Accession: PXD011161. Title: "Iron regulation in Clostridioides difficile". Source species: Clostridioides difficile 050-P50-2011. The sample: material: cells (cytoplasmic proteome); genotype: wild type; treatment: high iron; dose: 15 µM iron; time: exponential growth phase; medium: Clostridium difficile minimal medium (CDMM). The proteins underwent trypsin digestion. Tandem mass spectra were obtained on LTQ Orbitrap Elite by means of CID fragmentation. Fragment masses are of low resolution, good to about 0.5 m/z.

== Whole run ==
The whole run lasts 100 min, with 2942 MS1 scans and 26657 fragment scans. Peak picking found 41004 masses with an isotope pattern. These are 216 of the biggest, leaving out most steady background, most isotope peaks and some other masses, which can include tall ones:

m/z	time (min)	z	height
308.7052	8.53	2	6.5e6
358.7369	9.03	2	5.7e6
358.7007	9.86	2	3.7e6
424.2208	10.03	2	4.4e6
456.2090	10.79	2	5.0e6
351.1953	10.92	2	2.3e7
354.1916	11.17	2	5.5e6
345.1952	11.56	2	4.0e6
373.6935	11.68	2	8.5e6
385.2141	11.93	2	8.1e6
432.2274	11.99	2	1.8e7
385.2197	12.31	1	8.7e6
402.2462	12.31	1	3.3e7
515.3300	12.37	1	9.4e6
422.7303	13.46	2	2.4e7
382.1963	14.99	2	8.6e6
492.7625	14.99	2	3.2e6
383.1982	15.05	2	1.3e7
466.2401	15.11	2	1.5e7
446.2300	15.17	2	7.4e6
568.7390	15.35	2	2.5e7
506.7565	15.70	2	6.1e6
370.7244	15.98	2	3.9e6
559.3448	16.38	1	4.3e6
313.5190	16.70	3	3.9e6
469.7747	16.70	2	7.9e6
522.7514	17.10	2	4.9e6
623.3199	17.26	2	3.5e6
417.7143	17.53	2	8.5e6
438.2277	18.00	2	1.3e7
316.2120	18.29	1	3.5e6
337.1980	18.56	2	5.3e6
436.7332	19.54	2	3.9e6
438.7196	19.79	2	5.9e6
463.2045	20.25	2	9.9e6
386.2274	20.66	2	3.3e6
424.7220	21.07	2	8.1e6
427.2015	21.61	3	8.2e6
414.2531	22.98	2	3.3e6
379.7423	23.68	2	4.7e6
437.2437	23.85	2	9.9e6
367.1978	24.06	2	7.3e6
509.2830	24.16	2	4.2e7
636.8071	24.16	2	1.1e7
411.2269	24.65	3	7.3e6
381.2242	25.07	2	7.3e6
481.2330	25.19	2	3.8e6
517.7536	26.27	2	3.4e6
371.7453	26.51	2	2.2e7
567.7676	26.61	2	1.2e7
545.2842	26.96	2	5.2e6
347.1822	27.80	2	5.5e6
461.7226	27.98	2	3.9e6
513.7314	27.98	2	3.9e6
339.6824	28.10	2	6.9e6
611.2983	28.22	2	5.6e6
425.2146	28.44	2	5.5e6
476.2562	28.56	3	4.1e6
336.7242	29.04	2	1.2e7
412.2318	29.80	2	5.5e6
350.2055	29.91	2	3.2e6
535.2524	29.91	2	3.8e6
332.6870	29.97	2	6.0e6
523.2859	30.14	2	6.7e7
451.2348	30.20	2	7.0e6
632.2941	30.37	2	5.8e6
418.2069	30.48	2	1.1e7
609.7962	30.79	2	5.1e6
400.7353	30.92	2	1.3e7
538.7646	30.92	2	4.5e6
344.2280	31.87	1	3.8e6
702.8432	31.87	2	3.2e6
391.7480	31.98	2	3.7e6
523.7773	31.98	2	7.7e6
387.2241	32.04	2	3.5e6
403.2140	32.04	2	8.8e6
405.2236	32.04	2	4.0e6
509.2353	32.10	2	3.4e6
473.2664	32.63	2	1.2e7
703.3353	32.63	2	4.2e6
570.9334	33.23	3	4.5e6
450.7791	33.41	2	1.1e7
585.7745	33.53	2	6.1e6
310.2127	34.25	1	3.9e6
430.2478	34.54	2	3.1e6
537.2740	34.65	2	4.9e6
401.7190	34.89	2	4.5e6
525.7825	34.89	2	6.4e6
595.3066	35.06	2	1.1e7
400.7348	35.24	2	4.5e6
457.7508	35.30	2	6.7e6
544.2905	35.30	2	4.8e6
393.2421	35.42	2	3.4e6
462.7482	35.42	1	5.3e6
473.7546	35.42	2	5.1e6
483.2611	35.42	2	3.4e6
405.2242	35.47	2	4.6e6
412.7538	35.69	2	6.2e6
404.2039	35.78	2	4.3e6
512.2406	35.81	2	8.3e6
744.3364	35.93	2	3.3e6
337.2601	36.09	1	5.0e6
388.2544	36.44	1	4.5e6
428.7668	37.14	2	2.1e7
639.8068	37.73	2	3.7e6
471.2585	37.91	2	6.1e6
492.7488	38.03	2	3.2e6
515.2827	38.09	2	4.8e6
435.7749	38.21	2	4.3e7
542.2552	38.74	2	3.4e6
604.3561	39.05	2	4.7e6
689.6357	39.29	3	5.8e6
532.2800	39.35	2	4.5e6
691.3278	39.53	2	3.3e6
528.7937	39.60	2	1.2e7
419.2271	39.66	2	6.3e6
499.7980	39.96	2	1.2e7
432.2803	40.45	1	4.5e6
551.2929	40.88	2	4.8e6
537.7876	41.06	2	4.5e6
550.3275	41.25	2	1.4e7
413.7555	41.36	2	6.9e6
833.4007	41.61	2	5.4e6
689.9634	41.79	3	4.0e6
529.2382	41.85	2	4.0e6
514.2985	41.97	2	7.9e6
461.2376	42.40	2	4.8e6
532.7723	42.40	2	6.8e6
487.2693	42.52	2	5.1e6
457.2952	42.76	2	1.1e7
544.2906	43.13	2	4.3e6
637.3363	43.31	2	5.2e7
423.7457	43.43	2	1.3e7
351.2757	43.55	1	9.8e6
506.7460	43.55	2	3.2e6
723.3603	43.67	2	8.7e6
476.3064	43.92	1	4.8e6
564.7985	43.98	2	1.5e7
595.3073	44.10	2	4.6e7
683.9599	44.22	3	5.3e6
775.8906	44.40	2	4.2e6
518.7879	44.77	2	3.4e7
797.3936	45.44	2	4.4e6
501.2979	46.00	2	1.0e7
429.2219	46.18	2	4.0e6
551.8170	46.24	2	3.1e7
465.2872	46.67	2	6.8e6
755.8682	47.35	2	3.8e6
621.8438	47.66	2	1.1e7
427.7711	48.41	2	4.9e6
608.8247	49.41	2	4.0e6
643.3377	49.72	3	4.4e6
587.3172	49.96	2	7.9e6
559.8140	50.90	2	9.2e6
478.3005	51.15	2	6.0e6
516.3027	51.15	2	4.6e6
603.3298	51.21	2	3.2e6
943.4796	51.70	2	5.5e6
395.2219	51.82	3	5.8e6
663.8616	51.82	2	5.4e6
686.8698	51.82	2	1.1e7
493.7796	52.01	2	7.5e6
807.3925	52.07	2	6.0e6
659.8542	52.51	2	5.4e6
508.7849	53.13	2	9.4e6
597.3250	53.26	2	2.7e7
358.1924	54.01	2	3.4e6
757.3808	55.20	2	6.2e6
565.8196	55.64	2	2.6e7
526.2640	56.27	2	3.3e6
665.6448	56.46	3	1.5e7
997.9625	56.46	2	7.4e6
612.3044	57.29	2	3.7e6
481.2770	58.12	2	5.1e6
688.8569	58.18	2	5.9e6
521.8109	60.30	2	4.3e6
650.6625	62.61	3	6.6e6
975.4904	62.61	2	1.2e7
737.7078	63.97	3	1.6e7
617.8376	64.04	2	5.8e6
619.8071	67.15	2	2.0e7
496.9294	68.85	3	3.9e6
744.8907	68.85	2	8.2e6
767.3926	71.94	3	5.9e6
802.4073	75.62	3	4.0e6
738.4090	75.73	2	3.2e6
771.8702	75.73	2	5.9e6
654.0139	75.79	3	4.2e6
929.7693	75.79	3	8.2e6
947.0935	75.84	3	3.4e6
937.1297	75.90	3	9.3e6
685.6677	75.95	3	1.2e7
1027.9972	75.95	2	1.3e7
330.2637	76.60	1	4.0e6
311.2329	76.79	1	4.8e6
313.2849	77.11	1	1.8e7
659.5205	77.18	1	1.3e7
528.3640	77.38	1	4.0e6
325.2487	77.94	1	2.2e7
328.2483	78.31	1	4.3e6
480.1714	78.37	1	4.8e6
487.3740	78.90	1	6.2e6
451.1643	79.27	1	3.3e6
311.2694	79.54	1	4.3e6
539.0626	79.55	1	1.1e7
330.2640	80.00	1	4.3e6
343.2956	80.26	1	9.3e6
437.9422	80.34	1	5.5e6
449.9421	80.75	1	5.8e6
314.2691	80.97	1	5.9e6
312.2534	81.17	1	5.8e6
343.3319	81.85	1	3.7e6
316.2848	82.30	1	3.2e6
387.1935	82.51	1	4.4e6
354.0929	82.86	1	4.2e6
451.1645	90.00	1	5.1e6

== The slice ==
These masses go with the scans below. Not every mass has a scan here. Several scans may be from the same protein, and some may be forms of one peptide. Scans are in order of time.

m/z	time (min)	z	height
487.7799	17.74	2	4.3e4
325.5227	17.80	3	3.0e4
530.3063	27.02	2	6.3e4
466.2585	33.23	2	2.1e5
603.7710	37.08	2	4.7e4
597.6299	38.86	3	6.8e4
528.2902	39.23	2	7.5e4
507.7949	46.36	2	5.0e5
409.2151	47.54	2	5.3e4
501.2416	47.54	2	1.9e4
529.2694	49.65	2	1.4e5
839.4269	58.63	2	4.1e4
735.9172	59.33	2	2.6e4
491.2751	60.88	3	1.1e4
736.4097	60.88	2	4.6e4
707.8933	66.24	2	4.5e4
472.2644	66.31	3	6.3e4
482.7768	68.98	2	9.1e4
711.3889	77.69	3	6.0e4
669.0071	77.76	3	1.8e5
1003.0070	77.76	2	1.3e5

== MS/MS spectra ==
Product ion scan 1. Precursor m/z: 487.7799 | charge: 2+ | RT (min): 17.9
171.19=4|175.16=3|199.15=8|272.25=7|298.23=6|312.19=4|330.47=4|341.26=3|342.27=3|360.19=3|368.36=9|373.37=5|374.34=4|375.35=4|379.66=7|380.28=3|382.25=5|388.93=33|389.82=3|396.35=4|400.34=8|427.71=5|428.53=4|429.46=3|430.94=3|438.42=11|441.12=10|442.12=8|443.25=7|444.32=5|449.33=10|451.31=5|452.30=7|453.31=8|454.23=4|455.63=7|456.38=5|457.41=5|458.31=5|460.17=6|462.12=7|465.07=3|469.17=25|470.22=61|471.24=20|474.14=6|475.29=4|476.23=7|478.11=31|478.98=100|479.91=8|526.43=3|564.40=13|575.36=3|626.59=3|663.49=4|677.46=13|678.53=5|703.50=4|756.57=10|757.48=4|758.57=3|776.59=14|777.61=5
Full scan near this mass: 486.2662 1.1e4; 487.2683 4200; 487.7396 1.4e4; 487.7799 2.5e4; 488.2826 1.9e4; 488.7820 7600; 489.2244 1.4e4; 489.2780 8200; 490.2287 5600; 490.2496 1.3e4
Rank 1: VVVIDHHR
Conf.: 0.99
Annotation:
parent-H2O^2+ 478.98
y6^2+ 388.93
y6 776.59
y5 677.46
y4 564.40
y7^2+ 438.42
y3 449.33
b2 199.15
b3 298.23
y6 M+1 777.61
y5 M+1 678.53
a2 171.19
y2 312.19
b6 663.49
y1 175.16
b5 526.43

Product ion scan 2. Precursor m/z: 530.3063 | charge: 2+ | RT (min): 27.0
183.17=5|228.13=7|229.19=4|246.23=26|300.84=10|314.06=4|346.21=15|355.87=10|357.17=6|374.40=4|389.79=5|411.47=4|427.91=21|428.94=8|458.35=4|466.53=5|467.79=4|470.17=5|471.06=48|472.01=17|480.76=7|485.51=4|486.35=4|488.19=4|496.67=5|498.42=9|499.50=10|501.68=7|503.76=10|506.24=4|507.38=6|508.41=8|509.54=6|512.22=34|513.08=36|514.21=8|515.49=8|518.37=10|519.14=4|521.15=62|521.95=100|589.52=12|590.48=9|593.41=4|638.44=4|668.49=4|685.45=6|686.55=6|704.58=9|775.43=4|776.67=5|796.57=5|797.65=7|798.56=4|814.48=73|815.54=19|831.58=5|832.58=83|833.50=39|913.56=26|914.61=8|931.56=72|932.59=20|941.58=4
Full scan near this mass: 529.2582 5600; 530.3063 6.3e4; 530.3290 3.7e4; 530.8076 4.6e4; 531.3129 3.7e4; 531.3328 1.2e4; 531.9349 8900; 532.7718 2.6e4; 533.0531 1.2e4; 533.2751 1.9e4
Rank 1: KVGADTIEVK
Conf.: 0.99
Annotation:
y8 832.58
b8 814.48
y9 931.56
parent-H2O^2+ 521.15
b5 471.06
y8 M+1 833.50
b9 913.56
y2 246.23
y9 M+1 932.59
b8 M+1 815.54
b5 M+1 472.01
y5 589.52
y6 704.58
y6-H2O 686.55
y3-H2O 357.17
b7 685.45
b8-H2O 796.57
y7 775.43
b7-NH3 668.49

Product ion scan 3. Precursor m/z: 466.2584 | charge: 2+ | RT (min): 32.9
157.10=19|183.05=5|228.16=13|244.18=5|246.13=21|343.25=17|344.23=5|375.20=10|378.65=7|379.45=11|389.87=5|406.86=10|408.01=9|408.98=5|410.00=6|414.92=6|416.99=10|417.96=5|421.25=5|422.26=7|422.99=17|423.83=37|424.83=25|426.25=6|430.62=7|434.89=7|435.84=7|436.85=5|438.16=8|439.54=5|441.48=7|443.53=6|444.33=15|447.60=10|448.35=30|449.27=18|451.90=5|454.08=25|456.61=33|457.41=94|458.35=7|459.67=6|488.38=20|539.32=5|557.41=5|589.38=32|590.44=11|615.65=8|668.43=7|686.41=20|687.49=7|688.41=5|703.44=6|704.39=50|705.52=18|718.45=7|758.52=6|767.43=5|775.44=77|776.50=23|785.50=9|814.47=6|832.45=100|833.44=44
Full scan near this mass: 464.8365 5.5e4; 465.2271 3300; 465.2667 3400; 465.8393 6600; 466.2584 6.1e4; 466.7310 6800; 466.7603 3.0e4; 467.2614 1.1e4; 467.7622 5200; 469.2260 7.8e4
Relative to scan 2, the neutral mass is about 128.10 Da lighter. Recurring here: scan 2's y2, y5, y6, y7 and y8. Shifted by that mass: that scan's b5 to 343.25 (b4 here), b7 to 557.41 (b6 here), b8 to 686.41 (b7 here), b9 to 785.50 (b8 here).
Rank 1: VGADTIEVK
Conf.: 0.99
Annotation:
y8 832.45
parent-H2O^2+ 457.41
y7 775.44
y6 704.39
y8 M+1 833.44
y5 589.38
y7 M+1 776.50
y2 246.13
y4 488.38
b7 686.41
b2 157.10
y6 M+1 705.52
b4 343.25
b5 444.33
b3 228.16
y5 M+1 590.44
y3 375.20
y8^2+ 416.99
b8 785.50
b7-H2O 668.43
b7 M+1 687.49
b5-H2O 426.25
y8-H2O 814.47
b6 557.41
b6-H2O 539.32
b8-H2O 767.43

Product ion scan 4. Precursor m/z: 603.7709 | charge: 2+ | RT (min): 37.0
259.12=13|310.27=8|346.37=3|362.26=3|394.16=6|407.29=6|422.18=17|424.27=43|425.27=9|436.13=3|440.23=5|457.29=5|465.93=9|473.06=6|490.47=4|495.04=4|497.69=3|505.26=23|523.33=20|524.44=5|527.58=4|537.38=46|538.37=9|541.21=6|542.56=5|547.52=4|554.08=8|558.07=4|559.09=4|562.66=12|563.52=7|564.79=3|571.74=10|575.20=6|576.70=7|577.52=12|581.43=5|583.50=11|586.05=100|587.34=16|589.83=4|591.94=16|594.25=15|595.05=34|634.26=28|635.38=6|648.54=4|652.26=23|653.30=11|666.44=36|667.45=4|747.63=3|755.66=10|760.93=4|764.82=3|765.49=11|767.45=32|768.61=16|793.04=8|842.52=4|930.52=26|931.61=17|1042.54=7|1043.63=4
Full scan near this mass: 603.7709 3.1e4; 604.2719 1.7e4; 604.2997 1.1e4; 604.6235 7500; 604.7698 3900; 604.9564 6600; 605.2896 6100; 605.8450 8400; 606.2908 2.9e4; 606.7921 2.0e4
Rank 1: EM[+15.9949]YTEINYK
Conf.: 0.99
Annotation:
y4 537.38
y3 424.27
y5 666.44
parent-H2O^2+ 595.05
y6 767.45
y7 930.52
b5-H2O 652.26
b4-H2O 523.33
y7 M+1 931.61
b3-H2O 422.18
y6 M+1 768.61
b2-H2O 259.12
b5-H2O M+1 653.30
y4 M+1 538.37
y7^2+ 465.93
y3 M+1 425.27
y2 310.27
b8-H2O 1042.54
y3-NH3 407.29
b4 541.21
b4-H2O M+1 524.44
b3 440.23
y5 M+1 667.45
b8-H2O M+1 1043.63

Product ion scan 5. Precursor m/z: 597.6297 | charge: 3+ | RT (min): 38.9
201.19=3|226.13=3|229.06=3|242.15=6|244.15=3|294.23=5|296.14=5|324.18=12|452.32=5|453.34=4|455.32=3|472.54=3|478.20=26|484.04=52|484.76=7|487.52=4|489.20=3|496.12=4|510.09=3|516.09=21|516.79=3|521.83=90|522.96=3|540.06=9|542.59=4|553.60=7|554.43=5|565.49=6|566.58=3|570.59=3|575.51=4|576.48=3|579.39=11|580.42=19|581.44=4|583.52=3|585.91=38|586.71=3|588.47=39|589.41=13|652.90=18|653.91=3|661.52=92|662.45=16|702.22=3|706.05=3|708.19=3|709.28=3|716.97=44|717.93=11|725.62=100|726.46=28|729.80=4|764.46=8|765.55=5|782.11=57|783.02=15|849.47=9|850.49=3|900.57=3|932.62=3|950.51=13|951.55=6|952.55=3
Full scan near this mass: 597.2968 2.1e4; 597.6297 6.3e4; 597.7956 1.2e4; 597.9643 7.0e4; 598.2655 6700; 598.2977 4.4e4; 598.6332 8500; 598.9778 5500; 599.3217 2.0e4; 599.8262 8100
Rank 1: EVIQQSDQVYIM[+15.9949]GHK
Conf.: 0.95
Annotation:
y12^2+ 725.62
y11^2+ 661.52
y13^3+ 521.83
y13^2+ 782.11
y12^3+ 484.04
y10-H2O^2+ 588.47
b5-H2O 580.42
b3-H2O or y3-NH3 324.18
y6 764.46
b4-H2O 452.32
y6 M+1 765.55
b5-H2O M+1 581.44
b2 229.06
a2 201.19

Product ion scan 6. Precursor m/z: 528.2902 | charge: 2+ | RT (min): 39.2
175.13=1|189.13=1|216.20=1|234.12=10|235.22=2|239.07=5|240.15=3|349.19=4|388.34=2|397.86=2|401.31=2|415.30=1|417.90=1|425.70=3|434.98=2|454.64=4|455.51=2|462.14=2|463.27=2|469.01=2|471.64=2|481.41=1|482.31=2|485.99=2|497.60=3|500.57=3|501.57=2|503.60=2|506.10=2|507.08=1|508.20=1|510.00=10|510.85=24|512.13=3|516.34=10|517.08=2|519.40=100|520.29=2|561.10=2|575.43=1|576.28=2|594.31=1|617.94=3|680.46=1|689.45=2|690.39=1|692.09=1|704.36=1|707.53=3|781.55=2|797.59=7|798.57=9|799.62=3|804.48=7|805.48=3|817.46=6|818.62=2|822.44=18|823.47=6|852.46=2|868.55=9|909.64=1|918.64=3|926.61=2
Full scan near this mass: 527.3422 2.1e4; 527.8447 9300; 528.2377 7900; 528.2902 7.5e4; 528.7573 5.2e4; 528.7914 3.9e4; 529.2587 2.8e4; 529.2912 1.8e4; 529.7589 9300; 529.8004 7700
Rank 1: unassigned

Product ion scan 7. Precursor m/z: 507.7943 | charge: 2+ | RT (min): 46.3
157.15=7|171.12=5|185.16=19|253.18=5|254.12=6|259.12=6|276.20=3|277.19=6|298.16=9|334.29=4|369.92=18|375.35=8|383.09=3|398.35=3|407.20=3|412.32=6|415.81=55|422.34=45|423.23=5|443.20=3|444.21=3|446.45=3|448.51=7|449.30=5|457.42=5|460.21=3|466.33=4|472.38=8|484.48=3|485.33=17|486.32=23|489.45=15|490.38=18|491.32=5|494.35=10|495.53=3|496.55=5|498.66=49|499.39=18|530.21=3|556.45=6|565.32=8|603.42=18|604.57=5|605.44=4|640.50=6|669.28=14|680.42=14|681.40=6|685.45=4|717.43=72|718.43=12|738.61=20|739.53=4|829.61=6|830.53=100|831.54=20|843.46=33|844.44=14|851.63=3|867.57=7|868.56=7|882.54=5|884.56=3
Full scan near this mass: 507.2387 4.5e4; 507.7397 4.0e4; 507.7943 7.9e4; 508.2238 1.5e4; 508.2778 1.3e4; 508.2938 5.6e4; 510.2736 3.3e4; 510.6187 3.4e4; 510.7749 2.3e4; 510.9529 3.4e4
Rank 1: ALINVEVEK
Conf.: 0.99
Annotation:
y7 830.53
y6 717.43
y7^2+ 415.81
parent-H2O^2+ 498.66
y4-H2O 486.32
y7 M+1 831.54
b2 185.16
y5 603.42
y6 M+1 718.43
b5-NH3 494.35
b3 298.16
y8^2+ 472.38
y3 375.35
a2 157.15
b8 868.56
b6 640.50
b4 412.32
y5 M+1 604.57
b7 739.53
b5-NH3 M+1 495.53
y2 276.20

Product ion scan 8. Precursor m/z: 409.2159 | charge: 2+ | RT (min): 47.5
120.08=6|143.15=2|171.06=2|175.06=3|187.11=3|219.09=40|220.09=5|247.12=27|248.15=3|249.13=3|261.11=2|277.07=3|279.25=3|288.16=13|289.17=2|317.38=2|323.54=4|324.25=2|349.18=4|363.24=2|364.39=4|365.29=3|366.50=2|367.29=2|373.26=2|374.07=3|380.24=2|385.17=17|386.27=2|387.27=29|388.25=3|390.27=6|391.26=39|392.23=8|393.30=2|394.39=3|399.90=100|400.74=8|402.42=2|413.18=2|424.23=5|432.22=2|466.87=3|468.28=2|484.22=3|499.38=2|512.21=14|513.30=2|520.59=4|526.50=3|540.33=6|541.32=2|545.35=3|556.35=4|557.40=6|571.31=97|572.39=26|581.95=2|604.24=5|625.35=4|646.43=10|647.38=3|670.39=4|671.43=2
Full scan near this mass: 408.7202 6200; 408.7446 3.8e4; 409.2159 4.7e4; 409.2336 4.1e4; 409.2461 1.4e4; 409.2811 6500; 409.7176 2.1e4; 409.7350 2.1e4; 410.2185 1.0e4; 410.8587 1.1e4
Rank 1: FVFYGGK
Conf.: 0.98
Annotation:
parent-H2O^2+ 399.90
y5 571.31
a2 219.09
b2 247.12
y5 M+1 572.39
b4 557.40
y4 424.23
y6 670.39
y2-NH3 187.11

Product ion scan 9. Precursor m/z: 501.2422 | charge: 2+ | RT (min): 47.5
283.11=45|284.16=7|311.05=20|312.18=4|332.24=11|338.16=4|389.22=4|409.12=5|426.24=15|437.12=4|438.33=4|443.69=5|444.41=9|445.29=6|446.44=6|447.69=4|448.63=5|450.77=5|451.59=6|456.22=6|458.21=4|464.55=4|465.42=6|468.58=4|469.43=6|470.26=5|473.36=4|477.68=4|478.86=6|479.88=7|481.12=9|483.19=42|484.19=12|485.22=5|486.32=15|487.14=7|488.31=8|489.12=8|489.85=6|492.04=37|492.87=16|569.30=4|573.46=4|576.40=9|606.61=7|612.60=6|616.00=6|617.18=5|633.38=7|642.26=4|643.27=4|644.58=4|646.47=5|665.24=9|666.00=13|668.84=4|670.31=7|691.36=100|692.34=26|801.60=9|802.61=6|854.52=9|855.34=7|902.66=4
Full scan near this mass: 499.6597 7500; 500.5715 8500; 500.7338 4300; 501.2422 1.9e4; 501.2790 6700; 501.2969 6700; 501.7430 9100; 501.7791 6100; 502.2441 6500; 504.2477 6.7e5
Rank 1: FYDMIGQK
Conf.: 0.99
Annotation:
y6 691.36
a2 283.11
parent-H2O^2+ 492.04
y6 M+1 692.34
b2 311.05
b3 426.24
y3 332.24
y5 576.40
y7 854.52
b5 670.31

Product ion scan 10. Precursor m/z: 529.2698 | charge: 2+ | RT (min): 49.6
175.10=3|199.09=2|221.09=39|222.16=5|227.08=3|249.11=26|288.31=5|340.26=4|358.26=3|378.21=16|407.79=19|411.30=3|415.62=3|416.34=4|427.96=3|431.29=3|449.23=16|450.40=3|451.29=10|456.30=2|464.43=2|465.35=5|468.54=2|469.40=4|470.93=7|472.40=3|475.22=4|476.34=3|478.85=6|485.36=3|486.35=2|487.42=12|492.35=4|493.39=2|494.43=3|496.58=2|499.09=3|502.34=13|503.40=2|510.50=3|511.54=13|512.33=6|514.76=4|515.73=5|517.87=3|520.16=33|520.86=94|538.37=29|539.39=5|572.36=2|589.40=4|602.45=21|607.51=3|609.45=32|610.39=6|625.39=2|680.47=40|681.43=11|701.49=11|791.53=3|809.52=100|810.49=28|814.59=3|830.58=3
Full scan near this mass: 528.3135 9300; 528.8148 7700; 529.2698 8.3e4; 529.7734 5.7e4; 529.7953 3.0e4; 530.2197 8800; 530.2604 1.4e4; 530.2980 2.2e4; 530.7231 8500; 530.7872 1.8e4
Rank 1: TFEAASYLR
Conf.: 0.99
Annotation:
y7 809.52
y6 680.47
a2 221.09
y5 609.45
y4 538.37
y7 M+1 810.49
b2 249.11
b3 378.21
b4 449.23
b5-H2O 502.34
y6 M+1 681.43
y3 451.29
y5 M+1 610.39
y2 288.31
y4 M+1 539.39
b6-H2O 589.40
b4 M+1 450.40
b4-H2O 431.29
y7-H2O 791.53
y1 175.10
b5-H2O M+1 503.40

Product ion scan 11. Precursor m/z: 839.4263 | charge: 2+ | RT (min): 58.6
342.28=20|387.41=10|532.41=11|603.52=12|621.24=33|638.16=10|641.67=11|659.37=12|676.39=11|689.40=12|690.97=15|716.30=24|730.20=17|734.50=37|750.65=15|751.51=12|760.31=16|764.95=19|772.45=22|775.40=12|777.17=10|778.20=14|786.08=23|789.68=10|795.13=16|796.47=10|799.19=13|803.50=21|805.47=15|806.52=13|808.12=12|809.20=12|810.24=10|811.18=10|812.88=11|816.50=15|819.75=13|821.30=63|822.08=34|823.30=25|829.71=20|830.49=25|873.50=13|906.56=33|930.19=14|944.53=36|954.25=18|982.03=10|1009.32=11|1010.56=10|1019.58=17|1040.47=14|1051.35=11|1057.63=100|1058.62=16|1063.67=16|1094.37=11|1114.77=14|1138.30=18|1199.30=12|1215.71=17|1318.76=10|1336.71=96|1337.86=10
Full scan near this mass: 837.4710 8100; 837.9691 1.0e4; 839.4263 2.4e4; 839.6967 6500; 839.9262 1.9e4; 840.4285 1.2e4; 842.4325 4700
Rank 1: NQVPGYLTAIGTQSSAA
Conf.: 0.99
Annotation:
b10 1057.63
y14 1336.71
y8 734.50
b9 944.53
y10 906.56
y7 621.24
parent-H2O^2+ 830.49
b7 772.45
b3 342.28
b12 1215.71
y11 1019.58
b10 M+1 1058.62
y9 805.47
b11 1114.77
b8 873.50
b6 659.37
y14 M+1 1337.86
y14-H2O 1318.76

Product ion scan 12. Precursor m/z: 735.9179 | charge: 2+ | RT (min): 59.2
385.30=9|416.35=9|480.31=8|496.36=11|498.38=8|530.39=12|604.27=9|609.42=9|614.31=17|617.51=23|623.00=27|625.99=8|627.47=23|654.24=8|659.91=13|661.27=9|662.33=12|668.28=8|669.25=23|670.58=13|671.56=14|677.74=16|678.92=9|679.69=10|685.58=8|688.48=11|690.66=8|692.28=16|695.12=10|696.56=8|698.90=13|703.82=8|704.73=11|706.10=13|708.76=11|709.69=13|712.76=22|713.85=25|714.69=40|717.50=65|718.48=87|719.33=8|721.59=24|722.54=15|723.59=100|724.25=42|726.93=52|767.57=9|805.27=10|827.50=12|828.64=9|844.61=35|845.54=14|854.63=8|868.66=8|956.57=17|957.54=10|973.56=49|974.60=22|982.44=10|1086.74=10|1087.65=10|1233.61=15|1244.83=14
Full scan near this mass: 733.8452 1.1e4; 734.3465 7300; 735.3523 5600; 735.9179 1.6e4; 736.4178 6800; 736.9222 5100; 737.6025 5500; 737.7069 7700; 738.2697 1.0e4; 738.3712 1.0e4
Rank 1: ILSALELNSNGALR
Conf.: 0.99
Annotation:
parent-H2O^2+ 726.93
y9 973.56
y8 844.61
y12^2+ 623.00
b6 627.47
y6 617.51
y9 M+1 974.60
y9-NH3 956.57
y8 M+1 845.54
y12 1244.83
y5 530.39
y9-NH3 M+1 957.54
y10 1086.74
y13^2+ 679.69
y4 416.35
b4 385.30
b6-H2O 609.42
b5 498.38
b8 854.63
b5-H2O 480.31

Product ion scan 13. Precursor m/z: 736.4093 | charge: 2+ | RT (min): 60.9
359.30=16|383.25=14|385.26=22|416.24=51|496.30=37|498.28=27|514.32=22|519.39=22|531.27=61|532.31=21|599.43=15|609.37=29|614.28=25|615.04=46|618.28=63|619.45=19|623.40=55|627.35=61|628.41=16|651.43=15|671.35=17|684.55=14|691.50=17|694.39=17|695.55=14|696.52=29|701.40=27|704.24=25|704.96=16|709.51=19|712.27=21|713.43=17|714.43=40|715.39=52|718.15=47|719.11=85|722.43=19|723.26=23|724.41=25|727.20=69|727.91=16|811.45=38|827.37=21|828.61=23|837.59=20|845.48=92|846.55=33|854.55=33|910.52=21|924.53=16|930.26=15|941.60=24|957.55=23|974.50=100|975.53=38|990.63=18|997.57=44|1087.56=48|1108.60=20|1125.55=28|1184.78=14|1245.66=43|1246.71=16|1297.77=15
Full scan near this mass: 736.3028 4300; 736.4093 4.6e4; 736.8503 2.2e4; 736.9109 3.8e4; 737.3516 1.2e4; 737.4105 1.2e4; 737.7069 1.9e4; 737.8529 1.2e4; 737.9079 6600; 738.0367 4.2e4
Relative to scan 12, this peptide measures about 0.98 Da heavier. Recurring here: that scan's b4, b5, b6, b8, y4 and y12^2+.
Rank 1: ILSALELNSN[+0.9840]GALR
Conf.: 0.98
Annotation:
y9 974.50
y8 845.48
parent-H2O^2+ 727.20
y6 618.28
b6 627.35
y5 531.27
y12^2+ 623.40
y4 416.24
y10 1087.56
y12 1245.66
y9 M+1 975.53
b8 854.55
y8 M+1 846.55
b6-H2O 609.37
b5 498.28
b9 941.60
b4 385.26
y5 M+1 532.31
y6 M+1 619.45
b7-H2O 722.43
y12 M+1 1246.71
b9-NH3 924.53
y3 359.30
b6 M+1 628.41
a6 599.43
b13 1297.77

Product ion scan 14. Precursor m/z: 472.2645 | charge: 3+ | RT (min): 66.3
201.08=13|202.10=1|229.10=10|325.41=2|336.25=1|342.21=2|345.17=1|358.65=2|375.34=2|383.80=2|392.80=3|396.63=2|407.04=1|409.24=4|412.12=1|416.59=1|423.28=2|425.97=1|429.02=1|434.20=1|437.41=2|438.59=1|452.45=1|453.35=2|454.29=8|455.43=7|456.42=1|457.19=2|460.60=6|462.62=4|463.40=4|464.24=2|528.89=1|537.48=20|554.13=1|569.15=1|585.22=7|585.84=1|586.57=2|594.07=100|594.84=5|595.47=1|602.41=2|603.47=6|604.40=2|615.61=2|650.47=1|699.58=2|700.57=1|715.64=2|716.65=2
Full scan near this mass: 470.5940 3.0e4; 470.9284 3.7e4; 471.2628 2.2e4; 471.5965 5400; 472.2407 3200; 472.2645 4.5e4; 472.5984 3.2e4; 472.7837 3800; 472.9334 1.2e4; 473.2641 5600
Rank 1: DLLDKNIEDIVK
Conf.: 0.99
Annotation:
y10^2+ 594.07
y9^2+ 537.48
a2 201.08
b2 229.10
y5 603.47
y5 M+1 604.40

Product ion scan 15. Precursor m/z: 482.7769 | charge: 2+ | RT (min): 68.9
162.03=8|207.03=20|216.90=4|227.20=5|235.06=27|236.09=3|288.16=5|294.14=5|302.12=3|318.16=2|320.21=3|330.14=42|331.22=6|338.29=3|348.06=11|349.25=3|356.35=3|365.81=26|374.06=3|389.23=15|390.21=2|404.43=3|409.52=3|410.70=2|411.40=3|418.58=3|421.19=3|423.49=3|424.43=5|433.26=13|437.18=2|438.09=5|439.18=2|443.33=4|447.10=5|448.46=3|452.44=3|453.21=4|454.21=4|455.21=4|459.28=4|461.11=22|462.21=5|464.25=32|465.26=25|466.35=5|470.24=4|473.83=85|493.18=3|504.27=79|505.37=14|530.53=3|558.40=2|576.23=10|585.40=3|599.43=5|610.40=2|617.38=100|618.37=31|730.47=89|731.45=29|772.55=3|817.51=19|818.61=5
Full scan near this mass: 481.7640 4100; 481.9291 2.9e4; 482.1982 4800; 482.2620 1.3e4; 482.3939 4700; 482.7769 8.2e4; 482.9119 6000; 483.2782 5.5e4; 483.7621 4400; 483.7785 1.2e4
Rank 1: FSILDTIR
Conf.: 0.99
Annotation:
y5 617.38
y6 730.47
parent-H2O^2+ 473.83
y4 504.27
b3-H2O 330.14
y5 M+1 618.37
y6 M+1 731.45
b2 235.06
y6^2+ 365.81
b4 461.11
a2 207.03
y7 817.51
y3 389.23
y4 M+1 505.37
a4 433.26
b3 348.06
b5 576.23
y2 288.16
b4 M+1 462.21
y7 M+1 818.61
b4-H2O 443.33
a3 320.21
y3 M+1 390.21

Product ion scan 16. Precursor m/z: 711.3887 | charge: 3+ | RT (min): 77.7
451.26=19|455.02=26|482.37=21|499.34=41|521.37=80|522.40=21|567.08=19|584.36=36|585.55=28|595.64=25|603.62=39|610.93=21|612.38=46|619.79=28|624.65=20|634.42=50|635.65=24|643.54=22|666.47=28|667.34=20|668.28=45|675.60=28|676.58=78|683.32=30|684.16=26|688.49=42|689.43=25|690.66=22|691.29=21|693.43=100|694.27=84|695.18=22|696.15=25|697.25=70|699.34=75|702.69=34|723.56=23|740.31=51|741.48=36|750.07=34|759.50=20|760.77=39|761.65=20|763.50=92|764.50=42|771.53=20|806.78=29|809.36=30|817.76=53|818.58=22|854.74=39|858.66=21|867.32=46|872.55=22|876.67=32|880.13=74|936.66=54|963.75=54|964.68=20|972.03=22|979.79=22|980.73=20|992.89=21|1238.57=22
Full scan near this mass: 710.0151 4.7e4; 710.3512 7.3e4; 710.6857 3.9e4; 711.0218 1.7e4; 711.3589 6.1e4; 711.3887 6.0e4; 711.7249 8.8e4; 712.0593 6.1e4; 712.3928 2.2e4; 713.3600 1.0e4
Rank 1: TANIVLQSVNESIEIFINK
Conf.: 0.99
Annotation:
y6 763.50
y4 521.37
b13-H2O^2+ 676.58
b16^2+ 880.13
y12^2+ 697.25
b17^2+ 936.66
y8 963.75
y14^2+ 817.76
y5 634.42
b6 612.38
y15^2+ 867.32
y6 M+1 764.50
b5 499.34
y13^2+ 760.77
b14^2+ 750.07
y7 876.67
b15^2+ 806.78
b9-H2O^2+ 455.02
y4 M+1 522.40
y8^2+ or b5-NH3 482.37
y8 M+1 964.68

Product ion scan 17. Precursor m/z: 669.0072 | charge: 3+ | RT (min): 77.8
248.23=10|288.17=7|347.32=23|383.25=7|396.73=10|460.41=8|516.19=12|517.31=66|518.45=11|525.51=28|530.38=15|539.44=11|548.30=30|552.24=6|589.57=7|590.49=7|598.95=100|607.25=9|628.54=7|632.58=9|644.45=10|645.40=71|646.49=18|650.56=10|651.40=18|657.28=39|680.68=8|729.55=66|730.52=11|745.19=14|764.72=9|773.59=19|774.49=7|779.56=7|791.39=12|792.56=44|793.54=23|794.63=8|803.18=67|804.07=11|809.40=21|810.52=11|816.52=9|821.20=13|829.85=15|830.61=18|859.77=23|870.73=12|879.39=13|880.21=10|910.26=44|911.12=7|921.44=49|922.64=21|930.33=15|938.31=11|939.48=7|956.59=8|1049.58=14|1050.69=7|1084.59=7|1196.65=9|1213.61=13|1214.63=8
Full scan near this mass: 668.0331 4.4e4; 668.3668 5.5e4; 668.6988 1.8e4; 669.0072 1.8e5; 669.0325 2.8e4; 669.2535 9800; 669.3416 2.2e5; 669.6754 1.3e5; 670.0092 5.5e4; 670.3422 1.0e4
Rank 1: GETLFNFFQEFQGIVTK
Conf.: 0.99
Annotation:
y10^2+ 598.95
y6 645.40
y13^2+ 803.18
y5 517.31
y12^2+ 729.55
y8 921.44
y7 792.56
y15^2+ 910.26
b5 548.30
y9^2+ 525.51
y14^2+ 859.77
y3 347.32
y7 M+1 793.54
b7 809.40
y8 M+1 922.64
b13^2+ 773.59
y6 M+1 646.49
b14^2+ 829.85
b12^2+ 745.19
y9 1049.58
b15^2+ 879.39
b10 1213.61
b7-H2O 791.39
b7 M+1 810.52
y5 M+1 518.45
y2 248.23
y7^2+ 396.73
b10^2+ 607.25
y10 1196.65
b11^2+ 680.68
b8 956.59
b10 M+1 1214.63
y4 460.41
b4-H2O 383.25
b9 1084.59
y9 M+1 1050.69
b3 288.17

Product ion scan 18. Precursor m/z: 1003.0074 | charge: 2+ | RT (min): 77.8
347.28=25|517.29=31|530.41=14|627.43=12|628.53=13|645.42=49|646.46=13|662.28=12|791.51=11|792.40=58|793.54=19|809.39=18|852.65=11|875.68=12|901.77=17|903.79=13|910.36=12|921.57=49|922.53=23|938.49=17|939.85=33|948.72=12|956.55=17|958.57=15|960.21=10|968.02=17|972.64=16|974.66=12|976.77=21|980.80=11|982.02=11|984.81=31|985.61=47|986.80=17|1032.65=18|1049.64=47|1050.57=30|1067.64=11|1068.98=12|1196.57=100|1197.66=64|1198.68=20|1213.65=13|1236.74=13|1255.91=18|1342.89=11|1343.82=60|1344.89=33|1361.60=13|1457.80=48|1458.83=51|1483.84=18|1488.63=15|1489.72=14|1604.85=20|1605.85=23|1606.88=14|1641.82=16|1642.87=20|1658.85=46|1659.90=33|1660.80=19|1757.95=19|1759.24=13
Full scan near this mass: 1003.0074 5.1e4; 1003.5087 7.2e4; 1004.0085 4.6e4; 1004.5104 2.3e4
The same neutral mass as scan 17, in a different charge state and at about the same time. Recurring here: scan 17's b8, b10, y3, y5, y6, y8, y9 and y10.
Rank 1: GETLFNFFQEFQGIVTK
Conf.: 0.99
Annotation:
y10 1196.57
y10 M+1 1197.66
y11 1343.82
b7-NH3 or y7 792.40
y12 M+1 1458.83
y8 921.57
y6 645.42
y12 1457.80
y9 1049.64
b14 1658.85
y11 M+1 1344.89
b14 M+1 1659.90
y5 517.29
y9 M+1 1050.57
y3 347.28
y8 M+1 922.53
y13 M+1 1605.85
b14-NH3 M+1 1642.87
y13 1604.85
b15 1757.95
y9-NH3 1032.65
b7 809.39
b8 956.55
b8-H2O 938.49
b14-NH3 1641.82
b12 1488.63
b12 M+1 1489.72
b5-H2O 530.41
b10 1213.65
y6 M+1 646.46
y6-H2O 627.43
y16^2+ 974.66
b6 662.28
b7-H2O 791.51

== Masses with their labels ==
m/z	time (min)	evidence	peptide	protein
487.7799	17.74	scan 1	VVVIDHHR	Cyclic-di-AMP phosphodiesterase (A0AAX3GZX6)
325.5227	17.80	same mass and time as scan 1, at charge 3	VVVIDHHR	Cyclic-di-AMP phosphodiesterase (A0AAX3GZX6)
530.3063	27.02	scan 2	KVGADTIEVK	Cyclic-di-AMP phosphodiesterase (A0AAX3GZX6)
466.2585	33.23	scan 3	VGADTIEVK	Cyclic-di-AMP phosphodiesterase (A0AAX3GZX6)
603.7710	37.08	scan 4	EM[+15.9949]YTEINYK	Cyclic-di-AMP phosphodiesterase (A0AAX3GZX6)
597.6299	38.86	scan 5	EVIQQSDQVYIM[+15.9949]GHK	Cyclic-di-AMP phosphodiesterase (A0AAX3GZX6)
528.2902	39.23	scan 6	unknown	-
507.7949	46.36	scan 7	ALINVEVEK	Cyclic-di-AMP phosphodiesterase (A0AAX3GZX6)
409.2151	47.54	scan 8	FVFYGGK	Cyclic-di-AMP phosphodiesterase (A0AAX3GZX6)
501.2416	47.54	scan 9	FYDMIGQK	Cyclic-di-AMP phosphodiesterase (A0AAX3GZX6)
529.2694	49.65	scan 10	TFEAASYLR	Cyclic-di-AMP phosphodiesterase (A0AAX3GZX6)
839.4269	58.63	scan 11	NQVPGYLTAIGTQSSAA	sstT
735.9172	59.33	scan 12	ILSALELNSNGALR	Cyclic-di-AMP phosphodiesterase (A0AAX3GZX6)
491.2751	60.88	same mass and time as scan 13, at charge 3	ILSALELNSN[+0.9840]GALR	Cyclic-di-AMP phosphodiesterase (A0AAX3GZX6)
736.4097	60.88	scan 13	ILSALELNSN[+0.9840]GALR	Cyclic-di-AMP phosphodiesterase (A0AAX3GZX6)
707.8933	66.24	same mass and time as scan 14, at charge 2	DLLDKNIEDIVK	Cyclic-di-AMP phosphodiesterase (A0AAX3GZX6)
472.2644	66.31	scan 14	DLLDKNIEDIVK	Cyclic-di-AMP phosphodiesterase (A0AAX3GZX6)
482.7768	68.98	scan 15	FSILDTIR	Cyclic-di-AMP phosphodiesterase (A0AAX3GZX6)
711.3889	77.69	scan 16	TANIVLQSVNESIEIFINK	Cyclic-di-AMP phosphodiesterase (A0AAX3GZX6)
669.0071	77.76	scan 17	GETLFNFFQEFQGIVTK	sstT
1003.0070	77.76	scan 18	GETLFNFFQEFQGIVTK	sstT

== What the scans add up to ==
- Scans 1, 2, 3, 4, 5, 7, 8, 9, 10, 12, 13, 14, 15 and 16: 13 peptides of Cyclic-di-AMP phosphodiesterase (SAMEA1710456_01859, A0AAX3GZX6). These scans cover residues 103-122, 135-143, 211-233, 257-264, 317-323, 344-358, 381-399, 449-456 and 521-539 of its 664 residues.
- Scans 11, 17 and 18: 2 peptides of Sodium:dicarboxylate symporter (sstT, A0AAX3GYN0). These scans cover residues 154-170 and 240-256 of its 402 residues.